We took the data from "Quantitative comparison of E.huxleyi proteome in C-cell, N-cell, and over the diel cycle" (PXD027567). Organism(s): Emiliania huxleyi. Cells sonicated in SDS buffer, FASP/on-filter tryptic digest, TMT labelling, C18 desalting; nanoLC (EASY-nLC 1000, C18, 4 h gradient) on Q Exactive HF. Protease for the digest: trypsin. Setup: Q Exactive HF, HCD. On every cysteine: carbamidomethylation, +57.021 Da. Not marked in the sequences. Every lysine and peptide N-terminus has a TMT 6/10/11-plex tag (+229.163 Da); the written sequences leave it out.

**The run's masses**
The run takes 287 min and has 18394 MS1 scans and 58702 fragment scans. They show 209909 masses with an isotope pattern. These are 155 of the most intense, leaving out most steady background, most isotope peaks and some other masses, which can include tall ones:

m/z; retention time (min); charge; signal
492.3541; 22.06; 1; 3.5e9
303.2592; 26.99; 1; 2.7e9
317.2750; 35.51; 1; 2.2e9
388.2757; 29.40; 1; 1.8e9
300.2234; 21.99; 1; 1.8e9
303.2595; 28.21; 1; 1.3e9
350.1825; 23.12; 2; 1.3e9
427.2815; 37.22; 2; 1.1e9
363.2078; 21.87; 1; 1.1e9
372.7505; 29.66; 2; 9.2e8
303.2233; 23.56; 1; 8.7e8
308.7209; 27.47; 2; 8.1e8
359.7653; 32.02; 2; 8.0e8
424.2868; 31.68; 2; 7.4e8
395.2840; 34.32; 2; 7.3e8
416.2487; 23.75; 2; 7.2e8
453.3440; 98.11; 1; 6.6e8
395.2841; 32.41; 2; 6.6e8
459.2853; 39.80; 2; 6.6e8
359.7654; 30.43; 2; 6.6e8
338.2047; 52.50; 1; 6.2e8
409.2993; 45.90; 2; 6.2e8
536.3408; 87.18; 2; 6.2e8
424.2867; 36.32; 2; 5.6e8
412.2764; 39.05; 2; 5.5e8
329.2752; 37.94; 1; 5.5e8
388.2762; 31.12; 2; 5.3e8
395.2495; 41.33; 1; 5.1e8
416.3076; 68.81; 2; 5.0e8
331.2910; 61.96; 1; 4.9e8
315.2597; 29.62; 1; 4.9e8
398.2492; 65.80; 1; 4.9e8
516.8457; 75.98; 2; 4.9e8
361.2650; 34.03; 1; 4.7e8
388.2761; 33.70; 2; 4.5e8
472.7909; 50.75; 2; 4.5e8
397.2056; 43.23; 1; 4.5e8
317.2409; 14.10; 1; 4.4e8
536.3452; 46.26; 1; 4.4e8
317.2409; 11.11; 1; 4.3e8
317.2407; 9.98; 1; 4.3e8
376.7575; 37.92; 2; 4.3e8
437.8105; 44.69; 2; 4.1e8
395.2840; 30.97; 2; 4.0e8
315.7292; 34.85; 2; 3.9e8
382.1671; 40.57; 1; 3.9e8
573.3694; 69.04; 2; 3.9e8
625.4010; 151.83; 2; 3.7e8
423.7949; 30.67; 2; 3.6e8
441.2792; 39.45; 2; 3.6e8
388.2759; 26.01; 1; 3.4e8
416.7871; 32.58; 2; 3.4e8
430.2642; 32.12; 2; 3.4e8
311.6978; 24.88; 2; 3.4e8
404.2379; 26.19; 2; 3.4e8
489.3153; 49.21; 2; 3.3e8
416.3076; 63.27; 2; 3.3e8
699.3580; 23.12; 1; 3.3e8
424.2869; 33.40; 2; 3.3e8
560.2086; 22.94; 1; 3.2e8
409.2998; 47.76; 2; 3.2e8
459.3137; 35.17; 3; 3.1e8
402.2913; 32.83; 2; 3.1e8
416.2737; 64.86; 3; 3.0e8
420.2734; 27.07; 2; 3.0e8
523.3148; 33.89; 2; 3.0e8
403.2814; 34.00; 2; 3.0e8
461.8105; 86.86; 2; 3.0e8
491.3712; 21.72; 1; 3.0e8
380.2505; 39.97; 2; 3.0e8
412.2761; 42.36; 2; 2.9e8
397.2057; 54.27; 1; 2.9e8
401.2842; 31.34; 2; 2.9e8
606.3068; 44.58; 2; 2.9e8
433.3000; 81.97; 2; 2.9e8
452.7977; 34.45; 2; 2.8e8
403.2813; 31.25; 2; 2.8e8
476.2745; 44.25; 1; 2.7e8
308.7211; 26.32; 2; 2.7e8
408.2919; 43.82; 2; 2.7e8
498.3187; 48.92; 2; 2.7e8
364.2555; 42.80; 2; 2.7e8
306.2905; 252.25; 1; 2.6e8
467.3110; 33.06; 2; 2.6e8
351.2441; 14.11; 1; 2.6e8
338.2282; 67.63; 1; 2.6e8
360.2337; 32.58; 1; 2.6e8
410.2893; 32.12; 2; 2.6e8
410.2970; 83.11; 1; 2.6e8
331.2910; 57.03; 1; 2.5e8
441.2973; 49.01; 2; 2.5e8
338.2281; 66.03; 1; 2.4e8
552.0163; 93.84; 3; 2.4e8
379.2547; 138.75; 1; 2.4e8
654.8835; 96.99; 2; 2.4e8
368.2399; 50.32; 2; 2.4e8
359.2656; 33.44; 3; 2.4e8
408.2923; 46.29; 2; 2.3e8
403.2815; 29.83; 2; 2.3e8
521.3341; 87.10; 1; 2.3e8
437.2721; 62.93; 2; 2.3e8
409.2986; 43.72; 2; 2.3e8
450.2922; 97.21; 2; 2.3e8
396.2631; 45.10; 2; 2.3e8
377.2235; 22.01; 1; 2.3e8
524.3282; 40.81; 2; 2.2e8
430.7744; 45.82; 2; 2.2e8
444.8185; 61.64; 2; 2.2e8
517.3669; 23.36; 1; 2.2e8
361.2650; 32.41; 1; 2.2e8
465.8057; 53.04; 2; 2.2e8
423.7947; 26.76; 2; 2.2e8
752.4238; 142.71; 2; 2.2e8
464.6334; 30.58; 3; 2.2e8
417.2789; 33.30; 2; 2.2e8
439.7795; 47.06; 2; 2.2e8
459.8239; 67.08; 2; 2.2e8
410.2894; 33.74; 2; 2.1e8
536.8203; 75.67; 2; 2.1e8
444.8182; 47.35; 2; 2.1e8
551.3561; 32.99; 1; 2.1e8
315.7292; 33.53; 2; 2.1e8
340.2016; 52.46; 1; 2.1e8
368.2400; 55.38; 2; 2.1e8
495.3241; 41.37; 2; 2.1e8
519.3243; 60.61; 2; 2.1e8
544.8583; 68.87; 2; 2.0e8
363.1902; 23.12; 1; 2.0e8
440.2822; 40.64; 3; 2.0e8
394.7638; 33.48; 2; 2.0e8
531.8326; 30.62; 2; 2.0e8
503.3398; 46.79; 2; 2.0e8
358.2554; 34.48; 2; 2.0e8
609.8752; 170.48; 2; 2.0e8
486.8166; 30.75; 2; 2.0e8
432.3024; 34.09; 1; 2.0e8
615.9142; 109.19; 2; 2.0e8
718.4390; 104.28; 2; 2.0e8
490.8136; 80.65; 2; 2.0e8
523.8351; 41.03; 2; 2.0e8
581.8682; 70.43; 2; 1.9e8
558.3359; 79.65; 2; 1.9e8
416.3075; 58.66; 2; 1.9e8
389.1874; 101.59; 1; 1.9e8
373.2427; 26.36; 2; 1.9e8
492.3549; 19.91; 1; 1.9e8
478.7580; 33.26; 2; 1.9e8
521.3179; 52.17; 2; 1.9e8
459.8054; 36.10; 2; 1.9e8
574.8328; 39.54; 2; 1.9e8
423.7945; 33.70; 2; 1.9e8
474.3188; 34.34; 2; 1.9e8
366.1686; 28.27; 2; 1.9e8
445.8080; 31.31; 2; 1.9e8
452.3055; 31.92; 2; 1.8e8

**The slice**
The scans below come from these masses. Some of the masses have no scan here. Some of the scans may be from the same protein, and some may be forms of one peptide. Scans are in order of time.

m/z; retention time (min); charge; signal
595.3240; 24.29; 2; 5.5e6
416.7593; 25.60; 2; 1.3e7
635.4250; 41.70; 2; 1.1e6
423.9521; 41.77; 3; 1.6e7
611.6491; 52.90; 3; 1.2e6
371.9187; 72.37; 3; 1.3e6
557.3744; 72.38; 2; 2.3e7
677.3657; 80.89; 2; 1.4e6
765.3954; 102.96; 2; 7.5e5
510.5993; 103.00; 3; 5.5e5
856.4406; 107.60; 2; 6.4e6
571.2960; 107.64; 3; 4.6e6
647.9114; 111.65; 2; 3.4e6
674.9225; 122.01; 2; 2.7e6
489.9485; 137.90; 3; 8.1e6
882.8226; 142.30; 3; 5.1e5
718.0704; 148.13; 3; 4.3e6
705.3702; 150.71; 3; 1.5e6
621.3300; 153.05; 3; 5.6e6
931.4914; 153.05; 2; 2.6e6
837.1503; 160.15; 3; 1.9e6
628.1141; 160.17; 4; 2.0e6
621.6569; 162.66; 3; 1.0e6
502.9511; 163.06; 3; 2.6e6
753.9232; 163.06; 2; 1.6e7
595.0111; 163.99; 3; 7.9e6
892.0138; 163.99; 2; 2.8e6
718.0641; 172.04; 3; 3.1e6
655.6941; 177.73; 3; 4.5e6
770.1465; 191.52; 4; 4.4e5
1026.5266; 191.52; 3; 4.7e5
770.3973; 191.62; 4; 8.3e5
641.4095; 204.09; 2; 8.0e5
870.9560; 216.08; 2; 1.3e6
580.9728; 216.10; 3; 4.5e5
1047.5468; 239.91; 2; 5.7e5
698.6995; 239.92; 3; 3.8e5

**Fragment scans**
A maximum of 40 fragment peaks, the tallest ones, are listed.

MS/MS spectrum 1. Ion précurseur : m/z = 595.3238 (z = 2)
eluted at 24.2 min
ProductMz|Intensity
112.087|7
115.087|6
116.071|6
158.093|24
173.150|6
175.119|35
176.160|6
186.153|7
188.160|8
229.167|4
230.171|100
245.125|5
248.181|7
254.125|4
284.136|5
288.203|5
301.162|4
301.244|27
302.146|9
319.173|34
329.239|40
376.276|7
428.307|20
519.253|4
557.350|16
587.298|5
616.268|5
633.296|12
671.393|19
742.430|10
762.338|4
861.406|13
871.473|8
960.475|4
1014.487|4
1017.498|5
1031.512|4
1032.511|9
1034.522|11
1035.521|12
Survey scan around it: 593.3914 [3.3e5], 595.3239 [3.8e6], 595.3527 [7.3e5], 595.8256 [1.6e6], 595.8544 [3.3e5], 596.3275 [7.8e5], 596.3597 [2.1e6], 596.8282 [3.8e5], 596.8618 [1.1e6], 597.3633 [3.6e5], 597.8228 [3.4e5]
Possible peptides:
- VVENAEGSR: 0.99
From: Heat shock protein 70 (EHUX00137_LOCUS36847, A0A7S3TFW8)
Fragment assignments:
mz,ion
112.087,Imm-R-NH3
158.093,y1-NH3
175.119,y1
230.171,intact tag
245.125,y2-NH3
301.162,y3-H2O
301.244,a1
302.146,y3-NH3
319.173,y3
329.239,b1
428.307,b2
519.253,y5
557.350,b3
616.268,y6-NH3
633.296,y6
671.393,b4
742.430,b5
762.338,y7
861.406,y8
871.473,b6

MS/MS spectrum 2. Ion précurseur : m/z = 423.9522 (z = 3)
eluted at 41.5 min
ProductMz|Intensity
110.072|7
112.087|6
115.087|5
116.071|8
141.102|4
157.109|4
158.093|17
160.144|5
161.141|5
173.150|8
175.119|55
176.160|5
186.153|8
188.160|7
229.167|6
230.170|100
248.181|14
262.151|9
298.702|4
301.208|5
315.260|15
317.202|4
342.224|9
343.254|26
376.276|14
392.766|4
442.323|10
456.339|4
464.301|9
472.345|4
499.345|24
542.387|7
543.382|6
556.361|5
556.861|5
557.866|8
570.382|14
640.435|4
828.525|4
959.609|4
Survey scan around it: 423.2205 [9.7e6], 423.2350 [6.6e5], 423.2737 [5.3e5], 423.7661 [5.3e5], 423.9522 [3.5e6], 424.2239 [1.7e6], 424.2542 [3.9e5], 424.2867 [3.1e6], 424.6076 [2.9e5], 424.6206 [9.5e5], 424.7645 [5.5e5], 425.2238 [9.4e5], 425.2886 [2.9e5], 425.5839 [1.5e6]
Possible peptides:
- LVGAPAKR: 0.99
From: Heat shock protein 70 (EHUX00137_LOCUS36847, A0A7S3TFW8)
Fragment assignments:
mz,ion
112.087,Imm-R-NH3
157.109,y1-H2O
158.093,y1-NH3
175.119,y1
230.170,intact tag
315.260,a1
342.224,y4-NH3(2+)
343.254,b1
442.323,b2
464.301,y7(2+)
499.345,b3
542.387,a4
570.382,b4
828.525,y6

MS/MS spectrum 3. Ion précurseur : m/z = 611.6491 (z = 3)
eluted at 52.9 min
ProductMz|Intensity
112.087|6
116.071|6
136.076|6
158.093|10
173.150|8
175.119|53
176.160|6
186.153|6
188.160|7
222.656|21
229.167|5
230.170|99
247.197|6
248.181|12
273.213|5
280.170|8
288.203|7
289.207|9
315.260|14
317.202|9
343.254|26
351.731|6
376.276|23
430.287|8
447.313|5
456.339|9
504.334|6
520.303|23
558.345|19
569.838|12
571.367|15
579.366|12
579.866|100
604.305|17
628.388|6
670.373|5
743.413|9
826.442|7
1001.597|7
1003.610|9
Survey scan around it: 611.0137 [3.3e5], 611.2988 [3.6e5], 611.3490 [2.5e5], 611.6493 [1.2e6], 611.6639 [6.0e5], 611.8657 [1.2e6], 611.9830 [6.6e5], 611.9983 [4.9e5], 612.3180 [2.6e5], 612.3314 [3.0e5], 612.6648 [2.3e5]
Possible peptides:
- IIDGDQSNSDDLRR: 0.99
From: Methyltransferase domain-containing protein (EMIHUDRAFT_79493, R1DFV7)
Fragment assignments:
mz,ion
112.087,Imm-R-NH3
158.093,y1-NH3
175.119,y1
222.656,y3(2+)
230.170,intact tag
280.170,y4(2+)
315.260,a1
343.254,b1
456.339,b2
571.367,b3
628.388,b4
743.413,b5

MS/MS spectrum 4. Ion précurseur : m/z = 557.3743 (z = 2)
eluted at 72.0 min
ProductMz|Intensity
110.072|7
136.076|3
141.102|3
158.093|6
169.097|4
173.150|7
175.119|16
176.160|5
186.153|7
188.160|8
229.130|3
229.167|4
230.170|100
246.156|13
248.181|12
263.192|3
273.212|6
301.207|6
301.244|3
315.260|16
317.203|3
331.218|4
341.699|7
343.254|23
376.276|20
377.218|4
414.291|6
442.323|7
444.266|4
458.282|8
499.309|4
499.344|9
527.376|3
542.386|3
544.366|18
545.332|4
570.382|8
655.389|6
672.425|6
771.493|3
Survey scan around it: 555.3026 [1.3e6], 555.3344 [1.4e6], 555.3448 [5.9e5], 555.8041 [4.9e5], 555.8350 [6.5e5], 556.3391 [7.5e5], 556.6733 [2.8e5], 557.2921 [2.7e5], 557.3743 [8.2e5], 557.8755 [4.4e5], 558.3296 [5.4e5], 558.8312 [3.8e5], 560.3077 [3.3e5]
Compared with scan 2, the neutral mass is about 156.10 Da lighter. Recurring here: that scan's b1, b2, b3 and b4. Moved by the same mass: that scan's y6 to 672.425 (y5 here).
Possible peptides:
- LVGAPAK: 0.95
From: Heat shock protein 70 (EHUX00137_LOCUS36847, A0A7S3TFW8)
Fragment assignments:
mz,ion
230.170,intact tag
315.260,a1
343.254,b1
376.276,y1
442.323,b2
499.344,b3
542.386,a4
544.366,y3
570.382,b4
672.425,y5
771.493,y6

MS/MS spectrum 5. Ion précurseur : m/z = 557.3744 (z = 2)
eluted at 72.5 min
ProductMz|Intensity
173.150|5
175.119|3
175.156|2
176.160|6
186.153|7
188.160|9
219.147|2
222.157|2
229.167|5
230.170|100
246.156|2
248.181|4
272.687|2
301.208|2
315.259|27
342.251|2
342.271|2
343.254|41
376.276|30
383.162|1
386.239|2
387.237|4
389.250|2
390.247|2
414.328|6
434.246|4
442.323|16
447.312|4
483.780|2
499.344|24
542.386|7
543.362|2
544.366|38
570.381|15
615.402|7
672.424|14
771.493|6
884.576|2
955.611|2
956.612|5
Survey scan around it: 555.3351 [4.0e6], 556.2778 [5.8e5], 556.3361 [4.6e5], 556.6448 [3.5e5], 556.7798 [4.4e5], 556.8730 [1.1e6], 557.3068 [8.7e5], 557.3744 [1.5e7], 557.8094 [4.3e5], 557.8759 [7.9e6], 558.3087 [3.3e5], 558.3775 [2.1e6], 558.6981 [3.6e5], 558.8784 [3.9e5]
Same precursor as scan 4. Recurring here: scan 4's b1, b2, b3, b4, y1, y3, y5 and y6.
Possible peptides:
- LVGAPAK: 0.99
From: Heat shock protein 70 (EHUX00137_LOCUS36847, A0A7S3TFW8)
Fragment assignments:
mz,ion
230.170,intact tag
315.259,a1
343.254,b1
376.276,y1
414.328,a2
442.323,b2
447.312,y2
499.344,b3
542.386,a4
544.366,y3
570.381,b4
615.402,y4
672.424,y5
771.493,y6

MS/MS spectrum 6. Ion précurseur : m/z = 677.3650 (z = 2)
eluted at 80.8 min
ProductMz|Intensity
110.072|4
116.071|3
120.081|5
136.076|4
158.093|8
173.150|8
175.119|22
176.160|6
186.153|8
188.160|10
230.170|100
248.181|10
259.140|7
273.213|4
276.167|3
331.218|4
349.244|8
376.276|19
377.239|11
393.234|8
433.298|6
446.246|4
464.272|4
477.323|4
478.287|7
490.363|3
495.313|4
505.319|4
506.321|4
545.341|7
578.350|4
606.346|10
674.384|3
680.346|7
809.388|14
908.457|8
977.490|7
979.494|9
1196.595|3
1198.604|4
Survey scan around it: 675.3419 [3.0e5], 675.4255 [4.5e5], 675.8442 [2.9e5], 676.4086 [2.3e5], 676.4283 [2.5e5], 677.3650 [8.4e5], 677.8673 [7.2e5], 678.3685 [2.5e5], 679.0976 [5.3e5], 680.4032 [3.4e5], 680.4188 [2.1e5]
Possible peptides:
- FSSEEVAVTR: 0.99
From: Endonuclease/exonuclease/phosphatase domain-containing protein (EHUX00137_LOCUS7157, A0A7S3W3R9)
Fragment assignments:
mz,ion
120.081,Imm-F
158.093,y1-NH3
175.119,y1
230.170,intact tag
259.140,y2-NH3
276.167,y2
349.244,a1
377.239,b1
464.272,b2
545.341,y5
674.384,y6
680.346,b4
809.388,b5
908.457,b6
977.490,y9
979.494,b7

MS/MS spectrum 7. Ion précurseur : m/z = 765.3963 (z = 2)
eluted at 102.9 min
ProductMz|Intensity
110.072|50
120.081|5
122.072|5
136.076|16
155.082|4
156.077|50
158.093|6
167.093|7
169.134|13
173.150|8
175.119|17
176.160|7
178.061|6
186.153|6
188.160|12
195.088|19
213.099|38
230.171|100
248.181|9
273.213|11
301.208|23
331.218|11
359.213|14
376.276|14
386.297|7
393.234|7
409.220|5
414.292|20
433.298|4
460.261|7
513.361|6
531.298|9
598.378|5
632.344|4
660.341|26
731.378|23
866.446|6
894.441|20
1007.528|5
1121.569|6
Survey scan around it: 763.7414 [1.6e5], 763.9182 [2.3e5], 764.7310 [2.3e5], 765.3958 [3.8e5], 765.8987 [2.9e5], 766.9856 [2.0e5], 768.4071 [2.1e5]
Possible peptides:
- ETAEAYLGGPVGH: 0.99
From: Heat shock protein 70 (EHUX00137_LOCUS36847, A0A7S3TFW8)
Fragment assignments:
mz,ion
110.072,Imm-H
136.076,Imm-Y
155.082,internal GP
156.077,y1
195.088,y2-H2O
213.099,y2
230.171,intact tag
331.218,a1
359.213,b1
409.220,y4
460.261,b2
531.298,b3
632.344,a4
660.341,b4
731.378,b5
866.446,a6
894.441,b6
1007.528,b7
1121.569,b9

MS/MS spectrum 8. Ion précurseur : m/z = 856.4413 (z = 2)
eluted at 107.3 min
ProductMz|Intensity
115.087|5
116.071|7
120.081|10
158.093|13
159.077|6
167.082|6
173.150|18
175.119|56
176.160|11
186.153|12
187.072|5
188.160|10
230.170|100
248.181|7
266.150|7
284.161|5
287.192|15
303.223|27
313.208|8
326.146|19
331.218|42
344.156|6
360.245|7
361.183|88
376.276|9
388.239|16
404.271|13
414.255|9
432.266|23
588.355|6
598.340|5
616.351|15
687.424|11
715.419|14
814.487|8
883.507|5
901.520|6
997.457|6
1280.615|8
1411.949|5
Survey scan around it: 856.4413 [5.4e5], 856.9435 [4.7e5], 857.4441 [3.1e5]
Possible peptides:
- TTPSVVSFTSDGER: 0.99
From: Heat shock protein 70 (EHUX00137_LOCUS36847, A0A7S3TFW8)
Fragment assignments:
mz,ion
120.081,Imm-F
158.093,y1-NH3
159.077,internal GE-CO
175.119,y1
187.072,internal GE
230.170,intact tag
266.150,internal PSV-H2O
284.161,internal PSV
303.223,a1
331.218,b1
344.156,y3-NH3
361.183,y3
404.271,a2
414.255,b2-H2O
432.266,b2
588.355,a4
598.340,b4-H2O
616.351,b4
687.424,a5
715.419,b5
814.487,b6
883.507,b7-H2O
901.520,b7
997.457,y9
1280.615,y12

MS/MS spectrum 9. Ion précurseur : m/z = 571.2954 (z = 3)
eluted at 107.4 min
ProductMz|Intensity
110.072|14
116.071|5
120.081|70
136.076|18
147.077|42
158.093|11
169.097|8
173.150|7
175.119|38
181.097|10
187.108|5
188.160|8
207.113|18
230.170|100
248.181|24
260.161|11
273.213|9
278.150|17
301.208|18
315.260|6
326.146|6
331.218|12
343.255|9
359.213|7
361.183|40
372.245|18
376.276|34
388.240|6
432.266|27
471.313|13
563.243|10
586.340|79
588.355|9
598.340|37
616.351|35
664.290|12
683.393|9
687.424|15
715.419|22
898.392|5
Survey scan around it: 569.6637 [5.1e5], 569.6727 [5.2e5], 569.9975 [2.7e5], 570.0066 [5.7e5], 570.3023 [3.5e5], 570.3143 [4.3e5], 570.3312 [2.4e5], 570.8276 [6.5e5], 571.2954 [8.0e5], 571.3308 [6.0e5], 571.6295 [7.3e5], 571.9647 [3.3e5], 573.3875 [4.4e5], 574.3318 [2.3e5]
Same neutral mass as scan 8, in a different charge state and at about the same time. Shared peaks include scan 8's b1, b2, b4, b5, y1 and y3.
Possible peptides:
- TTPSVVSFTSDGER: 0.99
From: Heat shock protein 70 (EHUX00137_LOCUS36847, A0A7S3TFW8)
Fragment assignments:
mz,ion
120.081,Imm-F
158.093,y1-NH3
175.119,y1
181.097,y3(2+)
230.170,intact tag
331.218,b1
361.183,y3
432.266,b2
563.243,y5
588.355,a4
598.340,b4-H2O
616.351,b4
664.290,y6
687.424,a5
715.419,b5
898.392,y8

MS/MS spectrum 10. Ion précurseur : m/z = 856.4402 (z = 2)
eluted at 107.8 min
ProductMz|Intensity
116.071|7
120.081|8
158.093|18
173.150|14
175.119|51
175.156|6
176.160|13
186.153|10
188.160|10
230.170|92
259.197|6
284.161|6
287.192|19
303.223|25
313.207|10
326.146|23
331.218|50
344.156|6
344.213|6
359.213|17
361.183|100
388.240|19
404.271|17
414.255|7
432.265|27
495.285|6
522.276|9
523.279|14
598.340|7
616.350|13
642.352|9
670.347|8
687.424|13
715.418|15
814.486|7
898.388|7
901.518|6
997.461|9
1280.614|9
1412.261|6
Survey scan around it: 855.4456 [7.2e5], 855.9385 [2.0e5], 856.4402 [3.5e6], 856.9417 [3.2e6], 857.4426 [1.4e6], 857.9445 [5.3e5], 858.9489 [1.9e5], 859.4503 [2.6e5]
Same neutral mass as scan 9, in a different charge state and at about the same time. Recurring here: that scan's b1, b2, b4, b5, y1, y3 and y8.
Possible peptides:
- TTPSVVSFTSDGER: 0.99
From: Heat shock protein 70 (EHUX00137_LOCUS36847, A0A7S3TFW8)
Fragment assignments:
mz,ion
120.081,Imm-F
158.093,y1-NH3
175.119,y1
230.170,intact tag
284.161,internal PSV
303.223,a1
331.218,b1
344.156,y3-NH3
361.183,y3
404.271,a2
414.255,b2-H2O
432.265,b2
598.340,b4-H2O
616.350,b4
687.424,a5
715.418,b5
814.486,b6
898.388,y8
901.518,b7
997.461,y9
1280.614,y12

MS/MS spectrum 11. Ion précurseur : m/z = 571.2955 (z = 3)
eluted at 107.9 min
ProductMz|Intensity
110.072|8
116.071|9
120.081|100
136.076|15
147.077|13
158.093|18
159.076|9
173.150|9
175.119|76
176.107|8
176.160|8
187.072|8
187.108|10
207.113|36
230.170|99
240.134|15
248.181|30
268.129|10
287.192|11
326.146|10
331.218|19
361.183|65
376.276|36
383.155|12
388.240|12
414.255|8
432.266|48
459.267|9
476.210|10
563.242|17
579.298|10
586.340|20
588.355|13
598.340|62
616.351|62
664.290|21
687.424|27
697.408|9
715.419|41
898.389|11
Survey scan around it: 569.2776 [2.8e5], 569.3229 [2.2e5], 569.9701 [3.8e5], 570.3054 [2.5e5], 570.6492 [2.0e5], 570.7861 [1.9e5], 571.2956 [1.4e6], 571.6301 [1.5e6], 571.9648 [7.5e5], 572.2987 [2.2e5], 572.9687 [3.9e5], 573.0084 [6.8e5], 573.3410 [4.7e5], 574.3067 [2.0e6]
Same precursor as scan 9. Recurring here: that scan's b2, b4, b5, y1, y3, y5, y6 and y8.
Possible peptides:
- TTPSVVSFTSDGER: 0.99
From: Heat shock protein 70 (EHUX00137_LOCUS36847, A0A7S3TFW8)
Fragment assignments:
mz,ion
120.081,Imm-F
158.093,y1-NH3
159.076,internal GE-CO
175.119,y1
187.072,internal GE
187.108,internal SV
230.170,intact tag
331.218,b1
361.183,y3
414.255,b2-H2O
432.266,b2
476.210,y4
563.242,y5
588.355,a4
598.340,b4-H2O
616.351,b4
664.290,y6
687.424,a5
697.408,b5-H2O
715.419,b5
898.389,y8

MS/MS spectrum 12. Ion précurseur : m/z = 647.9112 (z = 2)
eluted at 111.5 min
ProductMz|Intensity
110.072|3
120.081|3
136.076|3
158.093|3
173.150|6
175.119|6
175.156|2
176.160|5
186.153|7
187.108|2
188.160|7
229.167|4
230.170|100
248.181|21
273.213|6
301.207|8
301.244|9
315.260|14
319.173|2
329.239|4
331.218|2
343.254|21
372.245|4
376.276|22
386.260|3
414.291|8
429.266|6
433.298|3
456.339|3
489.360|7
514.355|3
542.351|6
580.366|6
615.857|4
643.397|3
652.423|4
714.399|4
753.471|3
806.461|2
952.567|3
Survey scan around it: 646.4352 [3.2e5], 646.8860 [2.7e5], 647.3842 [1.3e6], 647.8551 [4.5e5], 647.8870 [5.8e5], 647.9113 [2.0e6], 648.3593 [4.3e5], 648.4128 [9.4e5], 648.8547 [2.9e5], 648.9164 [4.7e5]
Possible peptides:
- LAQTYLK: 0.99
From: O-methyltransferase domain-containing protein (EMIHUDRAFT_458415, R1E323)
Fragment assignments:
mz,ion
136.076,Imm-Y
230.170,intact tag
315.260,a1
343.254,b1
376.276,y1
414.291,b2
489.360,y2
514.355,a3
542.351,b3
643.397,b4
652.423,y3
753.471,y4
806.461,b5
952.567,y6

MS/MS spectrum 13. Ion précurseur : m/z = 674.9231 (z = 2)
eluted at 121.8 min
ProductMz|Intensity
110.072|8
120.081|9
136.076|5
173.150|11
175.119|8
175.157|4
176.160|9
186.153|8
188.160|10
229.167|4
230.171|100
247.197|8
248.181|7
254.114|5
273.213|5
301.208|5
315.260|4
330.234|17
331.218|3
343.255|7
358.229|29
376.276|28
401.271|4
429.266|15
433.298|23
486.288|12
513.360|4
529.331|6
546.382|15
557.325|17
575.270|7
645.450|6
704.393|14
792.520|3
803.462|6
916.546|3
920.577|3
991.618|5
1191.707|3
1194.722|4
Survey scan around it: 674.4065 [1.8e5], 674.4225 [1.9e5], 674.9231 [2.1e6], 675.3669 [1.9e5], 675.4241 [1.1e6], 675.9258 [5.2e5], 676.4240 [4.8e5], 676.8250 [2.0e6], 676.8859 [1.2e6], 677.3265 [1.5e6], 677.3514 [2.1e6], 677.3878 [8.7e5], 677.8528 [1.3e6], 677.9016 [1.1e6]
Possible peptides:
- QAGAFVLGK: 0.99
From: Heat shock protein 70 (EHUX00137_LOCUS36847, A0A7S3TFW8)
Fragment assignments:
mz,ion
120.081,Imm-F
230.171,intact tag
330.234,a1
358.229,b1
376.276,y1
401.271,a2
429.266,b2
433.298,y2
486.288,b3
529.331,a4
546.382,y3
557.325,b4
645.450,y4
704.393,b5
792.520,y5
803.462,b6
916.546,b7
920.577,y7
991.618,y8

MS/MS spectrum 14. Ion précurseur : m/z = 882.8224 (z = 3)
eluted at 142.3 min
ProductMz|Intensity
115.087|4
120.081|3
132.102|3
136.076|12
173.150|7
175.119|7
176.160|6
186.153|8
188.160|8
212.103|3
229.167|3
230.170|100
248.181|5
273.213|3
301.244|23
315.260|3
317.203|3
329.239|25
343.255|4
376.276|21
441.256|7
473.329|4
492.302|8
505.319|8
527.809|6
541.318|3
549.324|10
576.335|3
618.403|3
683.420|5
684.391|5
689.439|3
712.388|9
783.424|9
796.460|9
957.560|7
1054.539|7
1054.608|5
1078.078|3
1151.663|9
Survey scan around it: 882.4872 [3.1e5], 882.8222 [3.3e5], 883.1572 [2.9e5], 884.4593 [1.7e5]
Possible peptides:
- VYGYAVGDGGIGRPPPGNAIEK with an M+1 precursor: 0.99
From: Methyltransferase domain-containing protein (EMIHUDRAFT_79493, R1DFV7)
Fragment assignments:
mz,ion
136.076,Imm-Y
230.170,intact tag
301.244,a1
329.239,b1
376.276,y1
492.302,b2
505.319,y2
527.809,y8(2+)
549.324,b3
576.335,y9(2+)
618.403,y3
684.391,a4
689.439,y4
712.388,b4
783.424,b5
796.460,y14(2+)
957.560,y7
1054.539,b8
1054.608,y8
1151.663,y9

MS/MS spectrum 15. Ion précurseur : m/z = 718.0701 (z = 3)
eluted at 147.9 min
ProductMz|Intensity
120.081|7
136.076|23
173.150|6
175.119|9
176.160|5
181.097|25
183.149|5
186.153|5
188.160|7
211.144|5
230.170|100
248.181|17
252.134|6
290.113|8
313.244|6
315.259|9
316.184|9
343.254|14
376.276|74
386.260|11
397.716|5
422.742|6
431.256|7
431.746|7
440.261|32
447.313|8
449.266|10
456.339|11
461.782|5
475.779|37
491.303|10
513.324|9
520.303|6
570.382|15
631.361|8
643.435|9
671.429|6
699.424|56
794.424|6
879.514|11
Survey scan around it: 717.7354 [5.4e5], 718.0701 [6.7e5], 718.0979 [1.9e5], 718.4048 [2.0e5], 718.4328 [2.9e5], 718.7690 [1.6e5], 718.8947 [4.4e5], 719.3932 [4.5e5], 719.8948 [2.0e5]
Possible peptides:
- IINEPTAAALAYGM(+15.99)DK: 0.60
- something else: 0.40
From: Heat shock protein 70 (EHUX00137_LOCUS36847, A0A7S3TFW8), if the peptide is right
Fragment assignments:
mz,ion
136.076,Imm-Y
230.170,intact tag
315.259,a1
343.254,b1
376.276,y1
456.339,b2
491.303,y2
570.382,b3
631.361,y4-CH4SO
671.429,a4
699.424,b4
794.424,y5-CH4SO
879.514,b6-H2O

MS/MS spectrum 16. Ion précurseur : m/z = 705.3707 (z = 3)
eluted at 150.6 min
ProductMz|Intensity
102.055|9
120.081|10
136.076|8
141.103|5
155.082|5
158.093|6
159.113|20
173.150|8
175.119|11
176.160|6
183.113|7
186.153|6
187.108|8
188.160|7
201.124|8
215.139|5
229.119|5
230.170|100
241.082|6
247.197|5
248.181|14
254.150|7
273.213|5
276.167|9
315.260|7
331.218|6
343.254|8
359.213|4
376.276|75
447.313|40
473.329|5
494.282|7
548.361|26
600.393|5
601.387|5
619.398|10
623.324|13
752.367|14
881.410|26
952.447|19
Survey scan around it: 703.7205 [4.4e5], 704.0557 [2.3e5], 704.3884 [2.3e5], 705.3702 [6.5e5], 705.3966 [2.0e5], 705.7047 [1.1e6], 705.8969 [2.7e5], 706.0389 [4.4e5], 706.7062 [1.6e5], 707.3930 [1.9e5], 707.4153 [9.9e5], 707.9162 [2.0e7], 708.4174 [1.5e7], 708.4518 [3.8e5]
Possible peptides: no peptide assigned

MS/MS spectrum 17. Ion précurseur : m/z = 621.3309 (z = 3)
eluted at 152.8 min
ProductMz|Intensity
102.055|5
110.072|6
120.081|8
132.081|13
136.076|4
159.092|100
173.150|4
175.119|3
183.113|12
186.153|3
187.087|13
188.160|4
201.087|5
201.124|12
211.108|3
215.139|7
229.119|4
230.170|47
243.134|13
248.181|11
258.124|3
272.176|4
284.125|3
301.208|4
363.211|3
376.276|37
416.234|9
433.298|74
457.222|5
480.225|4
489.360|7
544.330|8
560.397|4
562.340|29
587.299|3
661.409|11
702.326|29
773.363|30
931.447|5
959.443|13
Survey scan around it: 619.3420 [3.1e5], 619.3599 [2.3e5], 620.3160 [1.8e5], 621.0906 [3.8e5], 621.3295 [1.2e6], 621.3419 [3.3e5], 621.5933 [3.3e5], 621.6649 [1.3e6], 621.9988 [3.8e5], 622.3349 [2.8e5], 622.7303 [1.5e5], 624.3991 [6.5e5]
Possible peptides:
- ADNGDAWLEVEGK: 0.99
From: Heat shock protein 70 (EHUX00137_LOCUS36847, A0A7S3TFW8)
Fragment assignments:
mz,ion
102.055,Imm-E
159.092,Imm-W
201.124,internal EV-CO
211.108,internal EV-H2O
215.139,internal LE-CO
229.119,internal EV
230.170,intact tag
243.134,internal LE
258.124,internal AW
301.208,b1
376.276,y1
416.234,b2
433.298,y2
544.330,y3-H2O
562.340,y3
587.299,b4
661.409,y4
702.326,b5
773.363,b6
931.447,a7
959.443,b7

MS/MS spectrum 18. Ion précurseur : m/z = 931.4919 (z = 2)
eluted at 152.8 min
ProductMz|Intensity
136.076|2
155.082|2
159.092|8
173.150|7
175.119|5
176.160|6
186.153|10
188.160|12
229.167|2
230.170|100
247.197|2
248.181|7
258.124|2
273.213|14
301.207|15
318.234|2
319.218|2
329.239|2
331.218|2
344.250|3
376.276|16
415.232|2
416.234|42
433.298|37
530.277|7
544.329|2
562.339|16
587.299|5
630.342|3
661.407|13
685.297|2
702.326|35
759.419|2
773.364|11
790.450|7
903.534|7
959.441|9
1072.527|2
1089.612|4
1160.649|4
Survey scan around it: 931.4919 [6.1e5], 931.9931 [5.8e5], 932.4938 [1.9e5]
The same neutral mass as scan 17, in a different charge state and at about the same time. Shared peaks include scan 17's b4, b5, b6, b7, y1, y2, y3 and y4.
Possible peptides:
- ADNGDAWLEVEGK: 0.99
From: Heat shock protein 70 (EHUX00137_LOCUS36847, A0A7S3TFW8)
Fragment assignments:
mz,ion
159.092,Imm-W
230.170,intact tag
258.124,internal AW
273.213,a1
301.207,b1
376.276,y1
416.234,b2
433.298,y2
530.277,b3
544.329,y3-H2O
562.339,y3
587.299,b4
661.407,y4
685.297,b5-NH3
702.326,b5
773.364,b6
790.450,y5
903.534,y6
959.441,b7
1072.527,b8
1089.612,y7
1160.649,y8

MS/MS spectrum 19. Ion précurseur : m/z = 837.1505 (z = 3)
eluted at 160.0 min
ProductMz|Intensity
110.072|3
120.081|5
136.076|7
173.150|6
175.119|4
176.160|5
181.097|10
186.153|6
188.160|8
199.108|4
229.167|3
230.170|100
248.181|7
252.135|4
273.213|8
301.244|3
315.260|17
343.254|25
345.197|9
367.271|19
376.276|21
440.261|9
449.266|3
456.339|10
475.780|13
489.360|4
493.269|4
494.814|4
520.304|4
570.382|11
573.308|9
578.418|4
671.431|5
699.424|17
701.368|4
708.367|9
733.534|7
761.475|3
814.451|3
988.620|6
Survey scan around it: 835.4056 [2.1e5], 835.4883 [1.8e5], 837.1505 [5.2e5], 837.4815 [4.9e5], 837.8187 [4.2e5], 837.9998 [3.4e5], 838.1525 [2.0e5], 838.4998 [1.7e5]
Possible peptides:
- IINEPTAAALAYGM(+15.99)DKK: 0.90
From: Heat shock protein 70 (EHUX00137_LOCUS36847, A0A7S3TFW8)
Fragment assignments:
mz,ion
136.076,Imm-Y
230.170,intact tag
315.260,a1
343.254,b1
367.271,y2(2+)
376.276,y1
456.339,b2
570.382,b3
671.431,a4
699.424,b4
733.534,y2
988.620,y5-CH4SO

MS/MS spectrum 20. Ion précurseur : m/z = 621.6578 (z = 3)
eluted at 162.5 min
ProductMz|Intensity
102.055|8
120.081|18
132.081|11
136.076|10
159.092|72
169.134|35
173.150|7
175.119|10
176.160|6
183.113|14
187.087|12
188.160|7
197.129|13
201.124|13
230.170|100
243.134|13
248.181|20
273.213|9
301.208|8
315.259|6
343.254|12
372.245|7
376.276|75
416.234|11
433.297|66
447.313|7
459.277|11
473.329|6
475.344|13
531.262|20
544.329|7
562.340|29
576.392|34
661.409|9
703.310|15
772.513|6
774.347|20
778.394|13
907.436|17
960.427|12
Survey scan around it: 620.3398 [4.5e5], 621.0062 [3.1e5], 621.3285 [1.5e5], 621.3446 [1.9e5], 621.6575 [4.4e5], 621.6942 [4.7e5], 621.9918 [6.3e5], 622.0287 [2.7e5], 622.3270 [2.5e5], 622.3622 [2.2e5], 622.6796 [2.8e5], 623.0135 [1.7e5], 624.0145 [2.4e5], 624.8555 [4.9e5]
Against scan 17, the neutral mass is about 0.98 Da heavier. The peaks in common include scan 17's b1, b2, y1, y2, y3 and y4. Moved by the same mass: that scan's b5 to 703.310, b6 to 774.347, b7 to 960.427.
Possible peptides:
- ADN(+0.98)GDAWLEVEGK: 0.99
From: Heat shock protein 70 (EHUX00137_LOCUS36847, A0A7S3TFW8)
Fragment assignments:
mz,ion
102.055,Imm-E
159.092,Imm-W
230.170,intact tag
243.134,internal LE
273.213,a1
301.208,b1
376.276,y1
416.234,b2
433.297,y2
531.262,b3
544.329,y3-H2O
562.340,y3
661.409,y4
703.310,b5
774.347,b6
960.427,b7

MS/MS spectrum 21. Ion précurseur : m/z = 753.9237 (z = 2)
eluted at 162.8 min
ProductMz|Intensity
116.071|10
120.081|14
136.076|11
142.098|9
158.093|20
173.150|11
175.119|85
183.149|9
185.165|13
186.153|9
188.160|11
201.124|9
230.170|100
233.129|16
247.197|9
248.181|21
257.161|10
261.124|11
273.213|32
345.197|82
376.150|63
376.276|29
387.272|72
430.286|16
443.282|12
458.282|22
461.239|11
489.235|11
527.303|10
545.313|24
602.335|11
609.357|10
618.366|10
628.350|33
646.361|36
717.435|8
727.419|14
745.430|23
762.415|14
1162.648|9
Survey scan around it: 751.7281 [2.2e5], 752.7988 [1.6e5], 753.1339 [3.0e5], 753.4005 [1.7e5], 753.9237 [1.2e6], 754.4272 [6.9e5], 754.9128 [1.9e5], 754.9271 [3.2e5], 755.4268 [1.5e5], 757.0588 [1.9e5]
Possible peptides:
- DLSTVPYDIVR: 0.99
From: Heat shock protein 70 (EHUX00137_LOCUS36847, A0A7S3TFW8)
Fragment assignments:
mz,ion
136.076,Imm-Y
158.093,y1-NH3
175.119,y1
201.124,internal LS
230.170,intact tag
233.129,internal PY-CO
257.161,y2-NH3
261.124,internal PY
345.197,b1
376.150,internal PYD
387.272,y3
430.286,a2
458.282,b2
461.239,internal TVPY
489.235,internal PYDI
527.303,b3-H2O
545.313,b3
618.366,a4
628.350,b4-H2O
646.361,b4
717.435,a5
727.419,b5-H2O
745.430,b5
762.415,y6
1162.648,y10

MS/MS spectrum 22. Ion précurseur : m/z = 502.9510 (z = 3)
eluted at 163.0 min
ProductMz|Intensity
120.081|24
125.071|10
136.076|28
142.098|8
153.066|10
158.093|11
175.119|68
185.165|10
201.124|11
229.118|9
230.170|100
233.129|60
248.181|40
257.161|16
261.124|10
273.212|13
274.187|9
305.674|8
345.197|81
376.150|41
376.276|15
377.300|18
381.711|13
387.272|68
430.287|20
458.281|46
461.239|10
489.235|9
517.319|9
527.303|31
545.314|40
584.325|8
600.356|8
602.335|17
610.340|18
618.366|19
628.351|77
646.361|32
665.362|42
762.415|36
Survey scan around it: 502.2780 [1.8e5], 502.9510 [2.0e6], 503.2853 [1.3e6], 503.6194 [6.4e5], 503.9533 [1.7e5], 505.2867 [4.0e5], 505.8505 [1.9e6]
Same neutral mass as scan 21, in a different charge state and at about the same time. Recurring here: that scan's b1, b2, b3, b4, y1, y3 and y6.
Possible peptides:
- DLSTVPYDIVR: 0.99
From: Heat shock protein 70 (EHUX00137_LOCUS36847, A0A7S3TFW8)
Fragment assignments:
mz,ion
136.076,Imm-Y
158.093,y1-NH3
175.119,y1
201.124,internal LS
229.118,internal DI
230.170,intact tag
233.129,internal PY-CO
257.161,y2-NH3
261.124,internal PY
274.187,y2
345.197,b1
376.150,internal PYD
381.711,y6(2+)
387.272,y3
430.287,a2
458.281,b2
461.239,internal TVPY
489.235,internal PYDI
517.319,a3
527.303,b3-H2O
545.314,b3
618.366,a4
628.351,b4-H2O
646.361,b4
665.362,y5
762.415,y6

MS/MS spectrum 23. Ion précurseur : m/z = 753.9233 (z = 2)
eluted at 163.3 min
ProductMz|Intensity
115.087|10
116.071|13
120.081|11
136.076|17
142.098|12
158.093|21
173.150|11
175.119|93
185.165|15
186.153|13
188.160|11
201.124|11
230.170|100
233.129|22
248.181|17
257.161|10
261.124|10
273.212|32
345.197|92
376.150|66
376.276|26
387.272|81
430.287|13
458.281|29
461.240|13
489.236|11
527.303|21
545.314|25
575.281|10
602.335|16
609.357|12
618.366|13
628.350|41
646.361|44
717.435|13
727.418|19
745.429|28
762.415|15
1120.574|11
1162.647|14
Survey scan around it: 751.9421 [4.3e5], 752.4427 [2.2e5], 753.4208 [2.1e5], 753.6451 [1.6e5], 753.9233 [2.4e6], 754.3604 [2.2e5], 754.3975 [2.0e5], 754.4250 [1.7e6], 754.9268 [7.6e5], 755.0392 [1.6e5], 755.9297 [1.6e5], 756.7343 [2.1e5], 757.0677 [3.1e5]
The same precursor as scan 21. The peaks in common include scan 21's b2, b3, b4, b5, y1, y3, y6 and y10.
Possible peptides:
- DLSTVPYDIVR: 0.99
From: Heat shock protein 70 (EHUX00137_LOCUS36847, A0A7S3TFW8)
Fragment assignments:
mz,ion
136.076,Imm-Y
158.093,y1-NH3
175.119,y1
201.124,internal LS
230.170,intact tag
233.129,internal PY-CO
257.161,y2-NH3
261.124,internal PY
345.197,b1
376.150,internal PYD
387.272,y3
430.287,a2
458.281,b2
461.240,internal TVPY
489.236,internal PYDI
527.303,b3-H2O
545.314,b3
618.366,a4
628.350,b4-H2O
646.361,b4
717.435,a5
727.418,b5-H2O
745.429,b5
762.415,y6
1120.574,b8
1162.647,y10

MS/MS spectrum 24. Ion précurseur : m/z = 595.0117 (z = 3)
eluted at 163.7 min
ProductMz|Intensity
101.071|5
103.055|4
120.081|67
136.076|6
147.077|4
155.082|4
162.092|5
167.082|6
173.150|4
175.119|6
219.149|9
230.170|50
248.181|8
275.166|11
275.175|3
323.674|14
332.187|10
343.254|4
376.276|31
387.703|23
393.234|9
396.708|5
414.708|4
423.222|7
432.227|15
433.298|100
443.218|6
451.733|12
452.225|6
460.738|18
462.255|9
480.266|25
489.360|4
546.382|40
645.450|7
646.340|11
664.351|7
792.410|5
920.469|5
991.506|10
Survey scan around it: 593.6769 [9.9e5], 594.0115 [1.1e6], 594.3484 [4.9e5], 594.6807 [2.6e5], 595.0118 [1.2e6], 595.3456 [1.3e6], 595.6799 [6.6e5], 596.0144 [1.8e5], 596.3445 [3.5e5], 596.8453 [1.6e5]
Against scan 13, the neutral mass is about 434.18 Da heavier. Shared peaks include scan 13's y1, y2, y3 and y4. Moved by the same mass: scan 13's b1 to 792.410 (b5 here), b3 to 920.469 (b7 here), b4 to 991.506 (b8 here).
Possible peptides:
- YSPSQAGAFVLGK: 0.99
From: Heat shock protein 70 (EHUX00137_LOCUS36847, A0A7S3TFW8)
Fragment assignments:
mz,ion
101.071,Imm-Q
120.081,Imm-F
136.076,Imm-Y
230.170,intact tag
376.276,y1
393.234,b1
433.298,y2
462.255,b2-H2O
480.266,b2
546.382,y3
645.450,y4
646.340,b4-H2O
664.351,b4
792.410,b5
920.469,b7
991.506,b8

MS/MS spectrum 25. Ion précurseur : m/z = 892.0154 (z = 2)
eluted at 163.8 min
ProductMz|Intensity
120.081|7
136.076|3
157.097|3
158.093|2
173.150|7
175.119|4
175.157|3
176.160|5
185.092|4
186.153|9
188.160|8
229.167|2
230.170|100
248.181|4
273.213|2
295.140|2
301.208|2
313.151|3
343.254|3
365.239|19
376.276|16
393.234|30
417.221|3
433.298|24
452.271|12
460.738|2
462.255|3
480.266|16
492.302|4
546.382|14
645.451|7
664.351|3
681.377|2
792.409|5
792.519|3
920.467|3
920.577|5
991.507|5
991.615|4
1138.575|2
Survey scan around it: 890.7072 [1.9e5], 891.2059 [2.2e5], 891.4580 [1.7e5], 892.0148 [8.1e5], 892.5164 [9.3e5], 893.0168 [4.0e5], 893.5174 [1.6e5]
The same neutral mass as scan 24, in a different charge state and at about the same time. The peaks in common include scan 24's b4, b5, b7, b8, y1, y2, y3 and y4.
Possible peptides:
- YSPSQAGAFVLGK: 0.99
From: Heat shock protein 70 (EHUX00137_LOCUS36847, A0A7S3TFW8)
Fragment assignments:
mz,ion
120.081,Imm-F
136.076,Imm-Y
157.097,internal SP-CO
185.092,internal SP
230.170,intact tag
295.140,internal PSQ-H2O
313.151,internal PSQ
365.239,a1
376.276,y1
393.234,b1
433.298,y2
452.271,a2
462.255,b2-H2O
480.266,b2
546.382,y3
645.451,y4
664.351,b4
792.409,b5
792.519,y5
920.467,b7
920.577,y7
991.507,b8
991.615,y8
1138.575,b9

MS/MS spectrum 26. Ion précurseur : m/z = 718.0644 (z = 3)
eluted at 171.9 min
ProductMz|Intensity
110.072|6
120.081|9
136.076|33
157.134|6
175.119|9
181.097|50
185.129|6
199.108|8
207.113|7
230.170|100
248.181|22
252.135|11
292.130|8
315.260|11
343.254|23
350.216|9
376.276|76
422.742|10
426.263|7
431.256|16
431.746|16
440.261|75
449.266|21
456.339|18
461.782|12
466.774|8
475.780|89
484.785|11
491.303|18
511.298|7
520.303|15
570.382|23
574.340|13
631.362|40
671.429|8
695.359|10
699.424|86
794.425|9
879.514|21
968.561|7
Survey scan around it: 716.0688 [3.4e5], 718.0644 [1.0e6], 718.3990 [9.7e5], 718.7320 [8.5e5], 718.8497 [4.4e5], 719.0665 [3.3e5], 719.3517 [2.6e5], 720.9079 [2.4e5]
Against scan 19, the neutral mass is about 357.26 Da lighter. Shared peaks include scan 19's b1, b2, b3, b4 and y1.
Possible peptides:
- IINEPTAAALAYGM(+15.99)DK: 0.99
From: Heat shock protein 70 (EHUX00137_LOCUS36847, A0A7S3TFW8)
Fragment assignments:
mz,ion
136.076,Imm-Y
230.170,intact tag
292.130,internal AYG
315.260,a1
343.254,b1
376.276,y1
456.339,b2
491.303,y2
570.382,b3
574.340,y3-CH4SO
631.362,y4-CH4SO
671.429,a4
695.359,y4
699.424,b4
794.425,y5-CH4SO
879.514,b6-H2O
968.561,b7

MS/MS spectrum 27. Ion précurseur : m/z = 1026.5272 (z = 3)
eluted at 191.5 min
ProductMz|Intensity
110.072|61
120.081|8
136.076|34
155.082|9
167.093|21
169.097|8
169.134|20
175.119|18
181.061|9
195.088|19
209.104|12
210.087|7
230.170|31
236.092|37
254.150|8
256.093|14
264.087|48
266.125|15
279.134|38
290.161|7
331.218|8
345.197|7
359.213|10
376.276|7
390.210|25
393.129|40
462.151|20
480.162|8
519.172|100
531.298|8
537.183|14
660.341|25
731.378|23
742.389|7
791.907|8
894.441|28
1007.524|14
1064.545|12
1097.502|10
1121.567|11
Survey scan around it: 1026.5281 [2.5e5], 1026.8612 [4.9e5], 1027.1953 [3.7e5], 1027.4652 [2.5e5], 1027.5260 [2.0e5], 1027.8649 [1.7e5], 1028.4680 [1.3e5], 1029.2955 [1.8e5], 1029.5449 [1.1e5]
Against scan 7, the neutral mass is about 1547.78 Da heavier. The peaks in common include scan 7's b1, b3, b4, b5, b6, b7 and b9.
Possible peptides:
- ETAEAYLGGPVGHAVVTVPAYFNDSQR: 0.90
From: Heat shock protein 70 (EHUX00137_LOCUS36847, A0A7S3TFW8)
Fragment assignments:
mz,ion
110.072,Imm-H
120.081,Imm-F
136.076,Imm-Y
175.119,y1
230.170,intact tag
254.150,internal GPV
266.125,internal GHA
331.218,a1
359.213,b1
390.210,y3
531.298,b3
660.341,b4
731.378,b5
791.907,b14(2+)
894.441,b6
1007.524,b7
1064.545,b8
1097.502,y9
1121.567,b9

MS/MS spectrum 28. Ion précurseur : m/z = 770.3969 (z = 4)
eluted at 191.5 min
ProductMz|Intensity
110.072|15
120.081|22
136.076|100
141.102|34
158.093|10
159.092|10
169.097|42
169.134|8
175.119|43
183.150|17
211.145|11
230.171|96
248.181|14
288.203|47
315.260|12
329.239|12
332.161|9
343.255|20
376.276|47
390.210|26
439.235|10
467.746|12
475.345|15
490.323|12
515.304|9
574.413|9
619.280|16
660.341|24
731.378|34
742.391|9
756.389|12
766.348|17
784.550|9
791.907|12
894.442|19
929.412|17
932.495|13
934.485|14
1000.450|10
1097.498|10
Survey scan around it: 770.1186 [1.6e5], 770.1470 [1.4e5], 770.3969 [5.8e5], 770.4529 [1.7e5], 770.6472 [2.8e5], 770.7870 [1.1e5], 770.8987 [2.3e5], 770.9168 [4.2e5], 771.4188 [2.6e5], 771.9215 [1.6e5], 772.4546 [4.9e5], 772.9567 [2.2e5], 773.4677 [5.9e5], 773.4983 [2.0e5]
Possible peptides:
- ETAEAYLGGPVGHAVVTVPAYFNDSQR with an M+1 precursor: 0.90
From: Heat shock protein 70 (EHUX00137_LOCUS36847, A0A7S3TFW8)
Fragment assignments:
mz,ion
110.072,Imm-H
120.081,Imm-F
136.076,Imm-Y
141.102,internal PA-CO
158.093,y1-NH3
169.097,internal PA
175.119,y1
230.171,intact tag
332.161,internal PAY
390.210,y3
619.280,y5
660.341,b4
731.378,b5
756.389,b13(2+)
766.348,y6
791.907,b14(2+)
894.442,b6
929.412,y7
932.495,b17-H2O(2+)
1000.450,y8
1097.498,y9

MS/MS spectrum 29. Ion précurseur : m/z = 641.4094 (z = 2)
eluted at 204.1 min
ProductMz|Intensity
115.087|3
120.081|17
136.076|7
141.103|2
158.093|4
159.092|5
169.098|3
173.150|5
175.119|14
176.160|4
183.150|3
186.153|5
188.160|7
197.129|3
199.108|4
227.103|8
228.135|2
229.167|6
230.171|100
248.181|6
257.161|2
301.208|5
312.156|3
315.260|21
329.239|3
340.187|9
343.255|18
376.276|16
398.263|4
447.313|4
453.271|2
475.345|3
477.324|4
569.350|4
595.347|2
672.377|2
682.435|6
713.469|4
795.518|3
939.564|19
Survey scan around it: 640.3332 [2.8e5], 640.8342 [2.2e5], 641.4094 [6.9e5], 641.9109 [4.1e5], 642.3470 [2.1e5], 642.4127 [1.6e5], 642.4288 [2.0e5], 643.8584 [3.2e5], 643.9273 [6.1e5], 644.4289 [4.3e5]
Possible peptides:
- LPELLAAAVR: 0.99
From: Uncharacterized protein (EMIHUDRAFT_122579, R1DKJ3)
Fragment assignments:
mz,ion
158.093,y1-NH3
175.119,y1
230.171,intact tag
257.161,y2-NH3
315.260,a1
340.187,internal PEL
343.255,b1
453.271,internal PELL
569.350,b3
595.347,internal PELLAA
682.435,b4
713.469,y7
795.518,b5
939.564,y9

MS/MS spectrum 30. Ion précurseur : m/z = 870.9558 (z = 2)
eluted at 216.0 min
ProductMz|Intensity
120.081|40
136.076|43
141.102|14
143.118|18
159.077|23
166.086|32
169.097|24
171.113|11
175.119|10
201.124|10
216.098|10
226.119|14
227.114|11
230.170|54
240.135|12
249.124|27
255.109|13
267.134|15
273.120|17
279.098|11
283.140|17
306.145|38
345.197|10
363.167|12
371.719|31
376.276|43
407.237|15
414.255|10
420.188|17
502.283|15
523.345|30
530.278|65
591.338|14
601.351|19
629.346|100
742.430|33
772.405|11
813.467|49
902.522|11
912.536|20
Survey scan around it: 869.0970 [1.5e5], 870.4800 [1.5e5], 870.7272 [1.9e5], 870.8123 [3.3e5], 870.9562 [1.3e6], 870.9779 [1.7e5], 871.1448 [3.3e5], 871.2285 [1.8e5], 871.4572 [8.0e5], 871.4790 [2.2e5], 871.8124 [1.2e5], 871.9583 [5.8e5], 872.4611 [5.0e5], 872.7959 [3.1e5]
Possible peptides:
- DGQVIAVYDLGGGTF: 0.99
From: Heat shock protein 70 (EHUX00137_LOCUS36847, A0A7S3TFW8)
Fragment assignments:
mz,ion
120.081,Imm-F
136.076,Imm-Y
143.118,internal AV-CO
159.077,internal GT
166.086,y1
171.113,internal AV
216.098,internal GGT
230.170,intact tag
249.124,y2-H2O
267.134,y2
273.120,internal GGGT
279.098,internal YD
306.145,y3-H2O
345.197,b1
363.167,y4-H2O
420.188,y5-H2O
502.283,a3
530.278,b3
601.351,a4
629.346,b4
742.430,b5
813.467,b6
912.536,b7

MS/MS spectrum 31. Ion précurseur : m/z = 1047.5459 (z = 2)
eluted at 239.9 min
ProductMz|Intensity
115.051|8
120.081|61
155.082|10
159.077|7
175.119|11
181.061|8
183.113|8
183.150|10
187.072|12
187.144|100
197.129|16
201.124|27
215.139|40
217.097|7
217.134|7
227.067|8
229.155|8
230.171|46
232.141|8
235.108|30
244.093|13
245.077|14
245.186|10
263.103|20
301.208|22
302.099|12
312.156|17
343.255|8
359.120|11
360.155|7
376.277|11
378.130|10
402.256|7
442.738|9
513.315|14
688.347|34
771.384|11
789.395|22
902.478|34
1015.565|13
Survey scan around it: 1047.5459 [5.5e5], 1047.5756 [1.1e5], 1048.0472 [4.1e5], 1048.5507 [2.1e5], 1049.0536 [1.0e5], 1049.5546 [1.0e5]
Possible peptides:
- ATNGDTLLGGEDFDITLL: 0.90
From: Heat shock protein 70 (EHUX00137_LOCUS36847, A0A7S3TFW8)
Fragment assignments:
mz,ion
120.081,Imm-F
230.171,intact tag
244.093,internal GGE
245.186,y2
301.208,b1
302.099,internal GED
359.120,internal GGED
378.130,internal DFD
402.256,b2
688.347,b5
771.384,b6-H2O
789.395,b6
902.478,b7
1015.565,b8

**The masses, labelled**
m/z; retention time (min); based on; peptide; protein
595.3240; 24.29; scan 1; VVENAEGSR; Heat shock protein 70 (A0A7S3TFW8)
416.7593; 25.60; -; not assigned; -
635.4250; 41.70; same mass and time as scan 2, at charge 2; LVGAPAKR; Heat shock protein 70 (A0A7S3TFW8)
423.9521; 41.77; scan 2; LVGAPAKR; Heat shock protein 70 (A0A7S3TFW8)
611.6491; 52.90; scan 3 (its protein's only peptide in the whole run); IIDGDQSNSDDLRR; Methyltransferase domain-containing protein (R1DFV7) (rests on one peptide)
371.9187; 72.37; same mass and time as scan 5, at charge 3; LVGAPAK; Heat shock protein 70 (A0A7S3TFW8)
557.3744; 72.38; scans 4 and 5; LVGAPAK; Heat shock protein 70 (A0A7S3TFW8)
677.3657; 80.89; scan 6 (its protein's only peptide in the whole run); FSSEEVAVTR; Endonuclease/exonuclease/phosphatase domain-containing protein (A0A7S3W3R9) (rests on one peptide)
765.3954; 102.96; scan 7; ETAEAYLGGPVGH; Heat shock protein 70 (A0A7S3TFW8)
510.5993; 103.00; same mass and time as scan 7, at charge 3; ETAEAYLGGPVGH; Heat shock protein 70 (A0A7S3TFW8)
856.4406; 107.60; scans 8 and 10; TTPSVVSFTSDGER; Heat shock protein 70 (A0A7S3TFW8)
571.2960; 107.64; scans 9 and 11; TTPSVVSFTSDGER; Heat shock protein 70 (A0A7S3TFW8)
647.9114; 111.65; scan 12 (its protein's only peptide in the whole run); LAQTYLK; O-methyltransferase domain-containing protein (R1E323) (rests on one peptide)
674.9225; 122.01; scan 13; QAGAFVLGK; Heat shock protein 70 (A0A7S3TFW8)
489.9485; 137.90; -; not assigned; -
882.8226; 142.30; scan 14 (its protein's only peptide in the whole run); VYGYAVGDGGIGRPPPGNAIEK with an M+1 precursor; Methyltransferase domain-containing protein (R1DFV7) (rests on one peptide)
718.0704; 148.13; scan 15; IINEPTAAALAYGM(+15.99)DK (uncertain); Heat shock protein 70 (A0A7S3TFW8), if the peptide is right
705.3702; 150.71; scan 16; not assigned; -
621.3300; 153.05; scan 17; ADNGDAWLEVEGK; Heat shock protein 70 (A0A7S3TFW8)
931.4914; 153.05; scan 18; ADNGDAWLEVEGK; Heat shock protein 70 (A0A7S3TFW8)
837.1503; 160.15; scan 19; IINEPTAAALAYGM(+15.99)DKK; Heat shock protein 70 (A0A7S3TFW8)
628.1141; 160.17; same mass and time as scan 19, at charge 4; IINEPTAAALAYGM(+15.99)DKK; Heat shock protein 70 (A0A7S3TFW8)
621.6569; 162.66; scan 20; ADN(+0.98)GDAWLEVEGK; Heat shock protein 70 (A0A7S3TFW8)
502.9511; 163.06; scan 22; DLSTVPYDIVR; Heat shock protein 70 (A0A7S3TFW8)
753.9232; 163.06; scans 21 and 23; DLSTVPYDIVR; Heat shock protein 70 (A0A7S3TFW8)
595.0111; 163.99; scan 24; YSPSQAGAFVLGK; Heat shock protein 70 (A0A7S3TFW8)
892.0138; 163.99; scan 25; YSPSQAGAFVLGK; Heat shock protein 70 (A0A7S3TFW8)
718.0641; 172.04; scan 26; IINEPTAAALAYGM(+15.99)DK; Heat shock protein 70 (A0A7S3TFW8)
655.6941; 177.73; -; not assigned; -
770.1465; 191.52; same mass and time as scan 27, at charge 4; ETAEAYLGGPVGHAVVTVPAYFNDSQR; Heat shock protein 70 (A0A7S3TFW8)
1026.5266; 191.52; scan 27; ETAEAYLGGPVGHAVVTVPAYFNDSQR; Heat shock protein 70 (A0A7S3TFW8)
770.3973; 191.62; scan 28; ETAEAYLGGPVGHAVVTVPAYFNDSQR with an M+1 precursor; Heat shock protein 70 (A0A7S3TFW8)
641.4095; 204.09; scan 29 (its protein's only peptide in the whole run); LPELLAAAVR; Uncharacterized protein (R1DKJ3) (rests on one peptide)
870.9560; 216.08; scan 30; DGQVIAVYDLGGGTF; Heat shock protein 70 (A0A7S3TFW8)
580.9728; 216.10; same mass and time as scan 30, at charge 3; DGQVIAVYDLGGGTF; Heat shock protein 70 (A0A7S3TFW8)
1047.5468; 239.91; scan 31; ATNGDTLLGGEDFDITLL; Heat shock protein 70 (A0A7S3TFW8)
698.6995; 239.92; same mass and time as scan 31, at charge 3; ATNGDTLLGGEDFDITLL; Heat shock protein 70 (A0A7S3TFW8)

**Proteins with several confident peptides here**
- Scans 1, 2, 4, 5, 7, 8, 9, 10, 11, 13, 17, 18, 19, 20, 21, 22, 23, 24, 25, 26, 27, 28, 30 and 31: 14 peptides of Heat shock protein 70 (EHUX00137_LOCUS36847, A0A7S3TFW8). These scans cover residues 5-35, 64-87, 89-101, 104-130, 147-178 and 194-211 of its 218 residues. Scan 15 may belong here too.
- Scans 3 and 14: 2 peptides of Methyltransferase domain-containing protein (EMIHUDRAFT_79493, R1DFV7). These scans cover residues 250-263 and 336-357 of its 440 residues.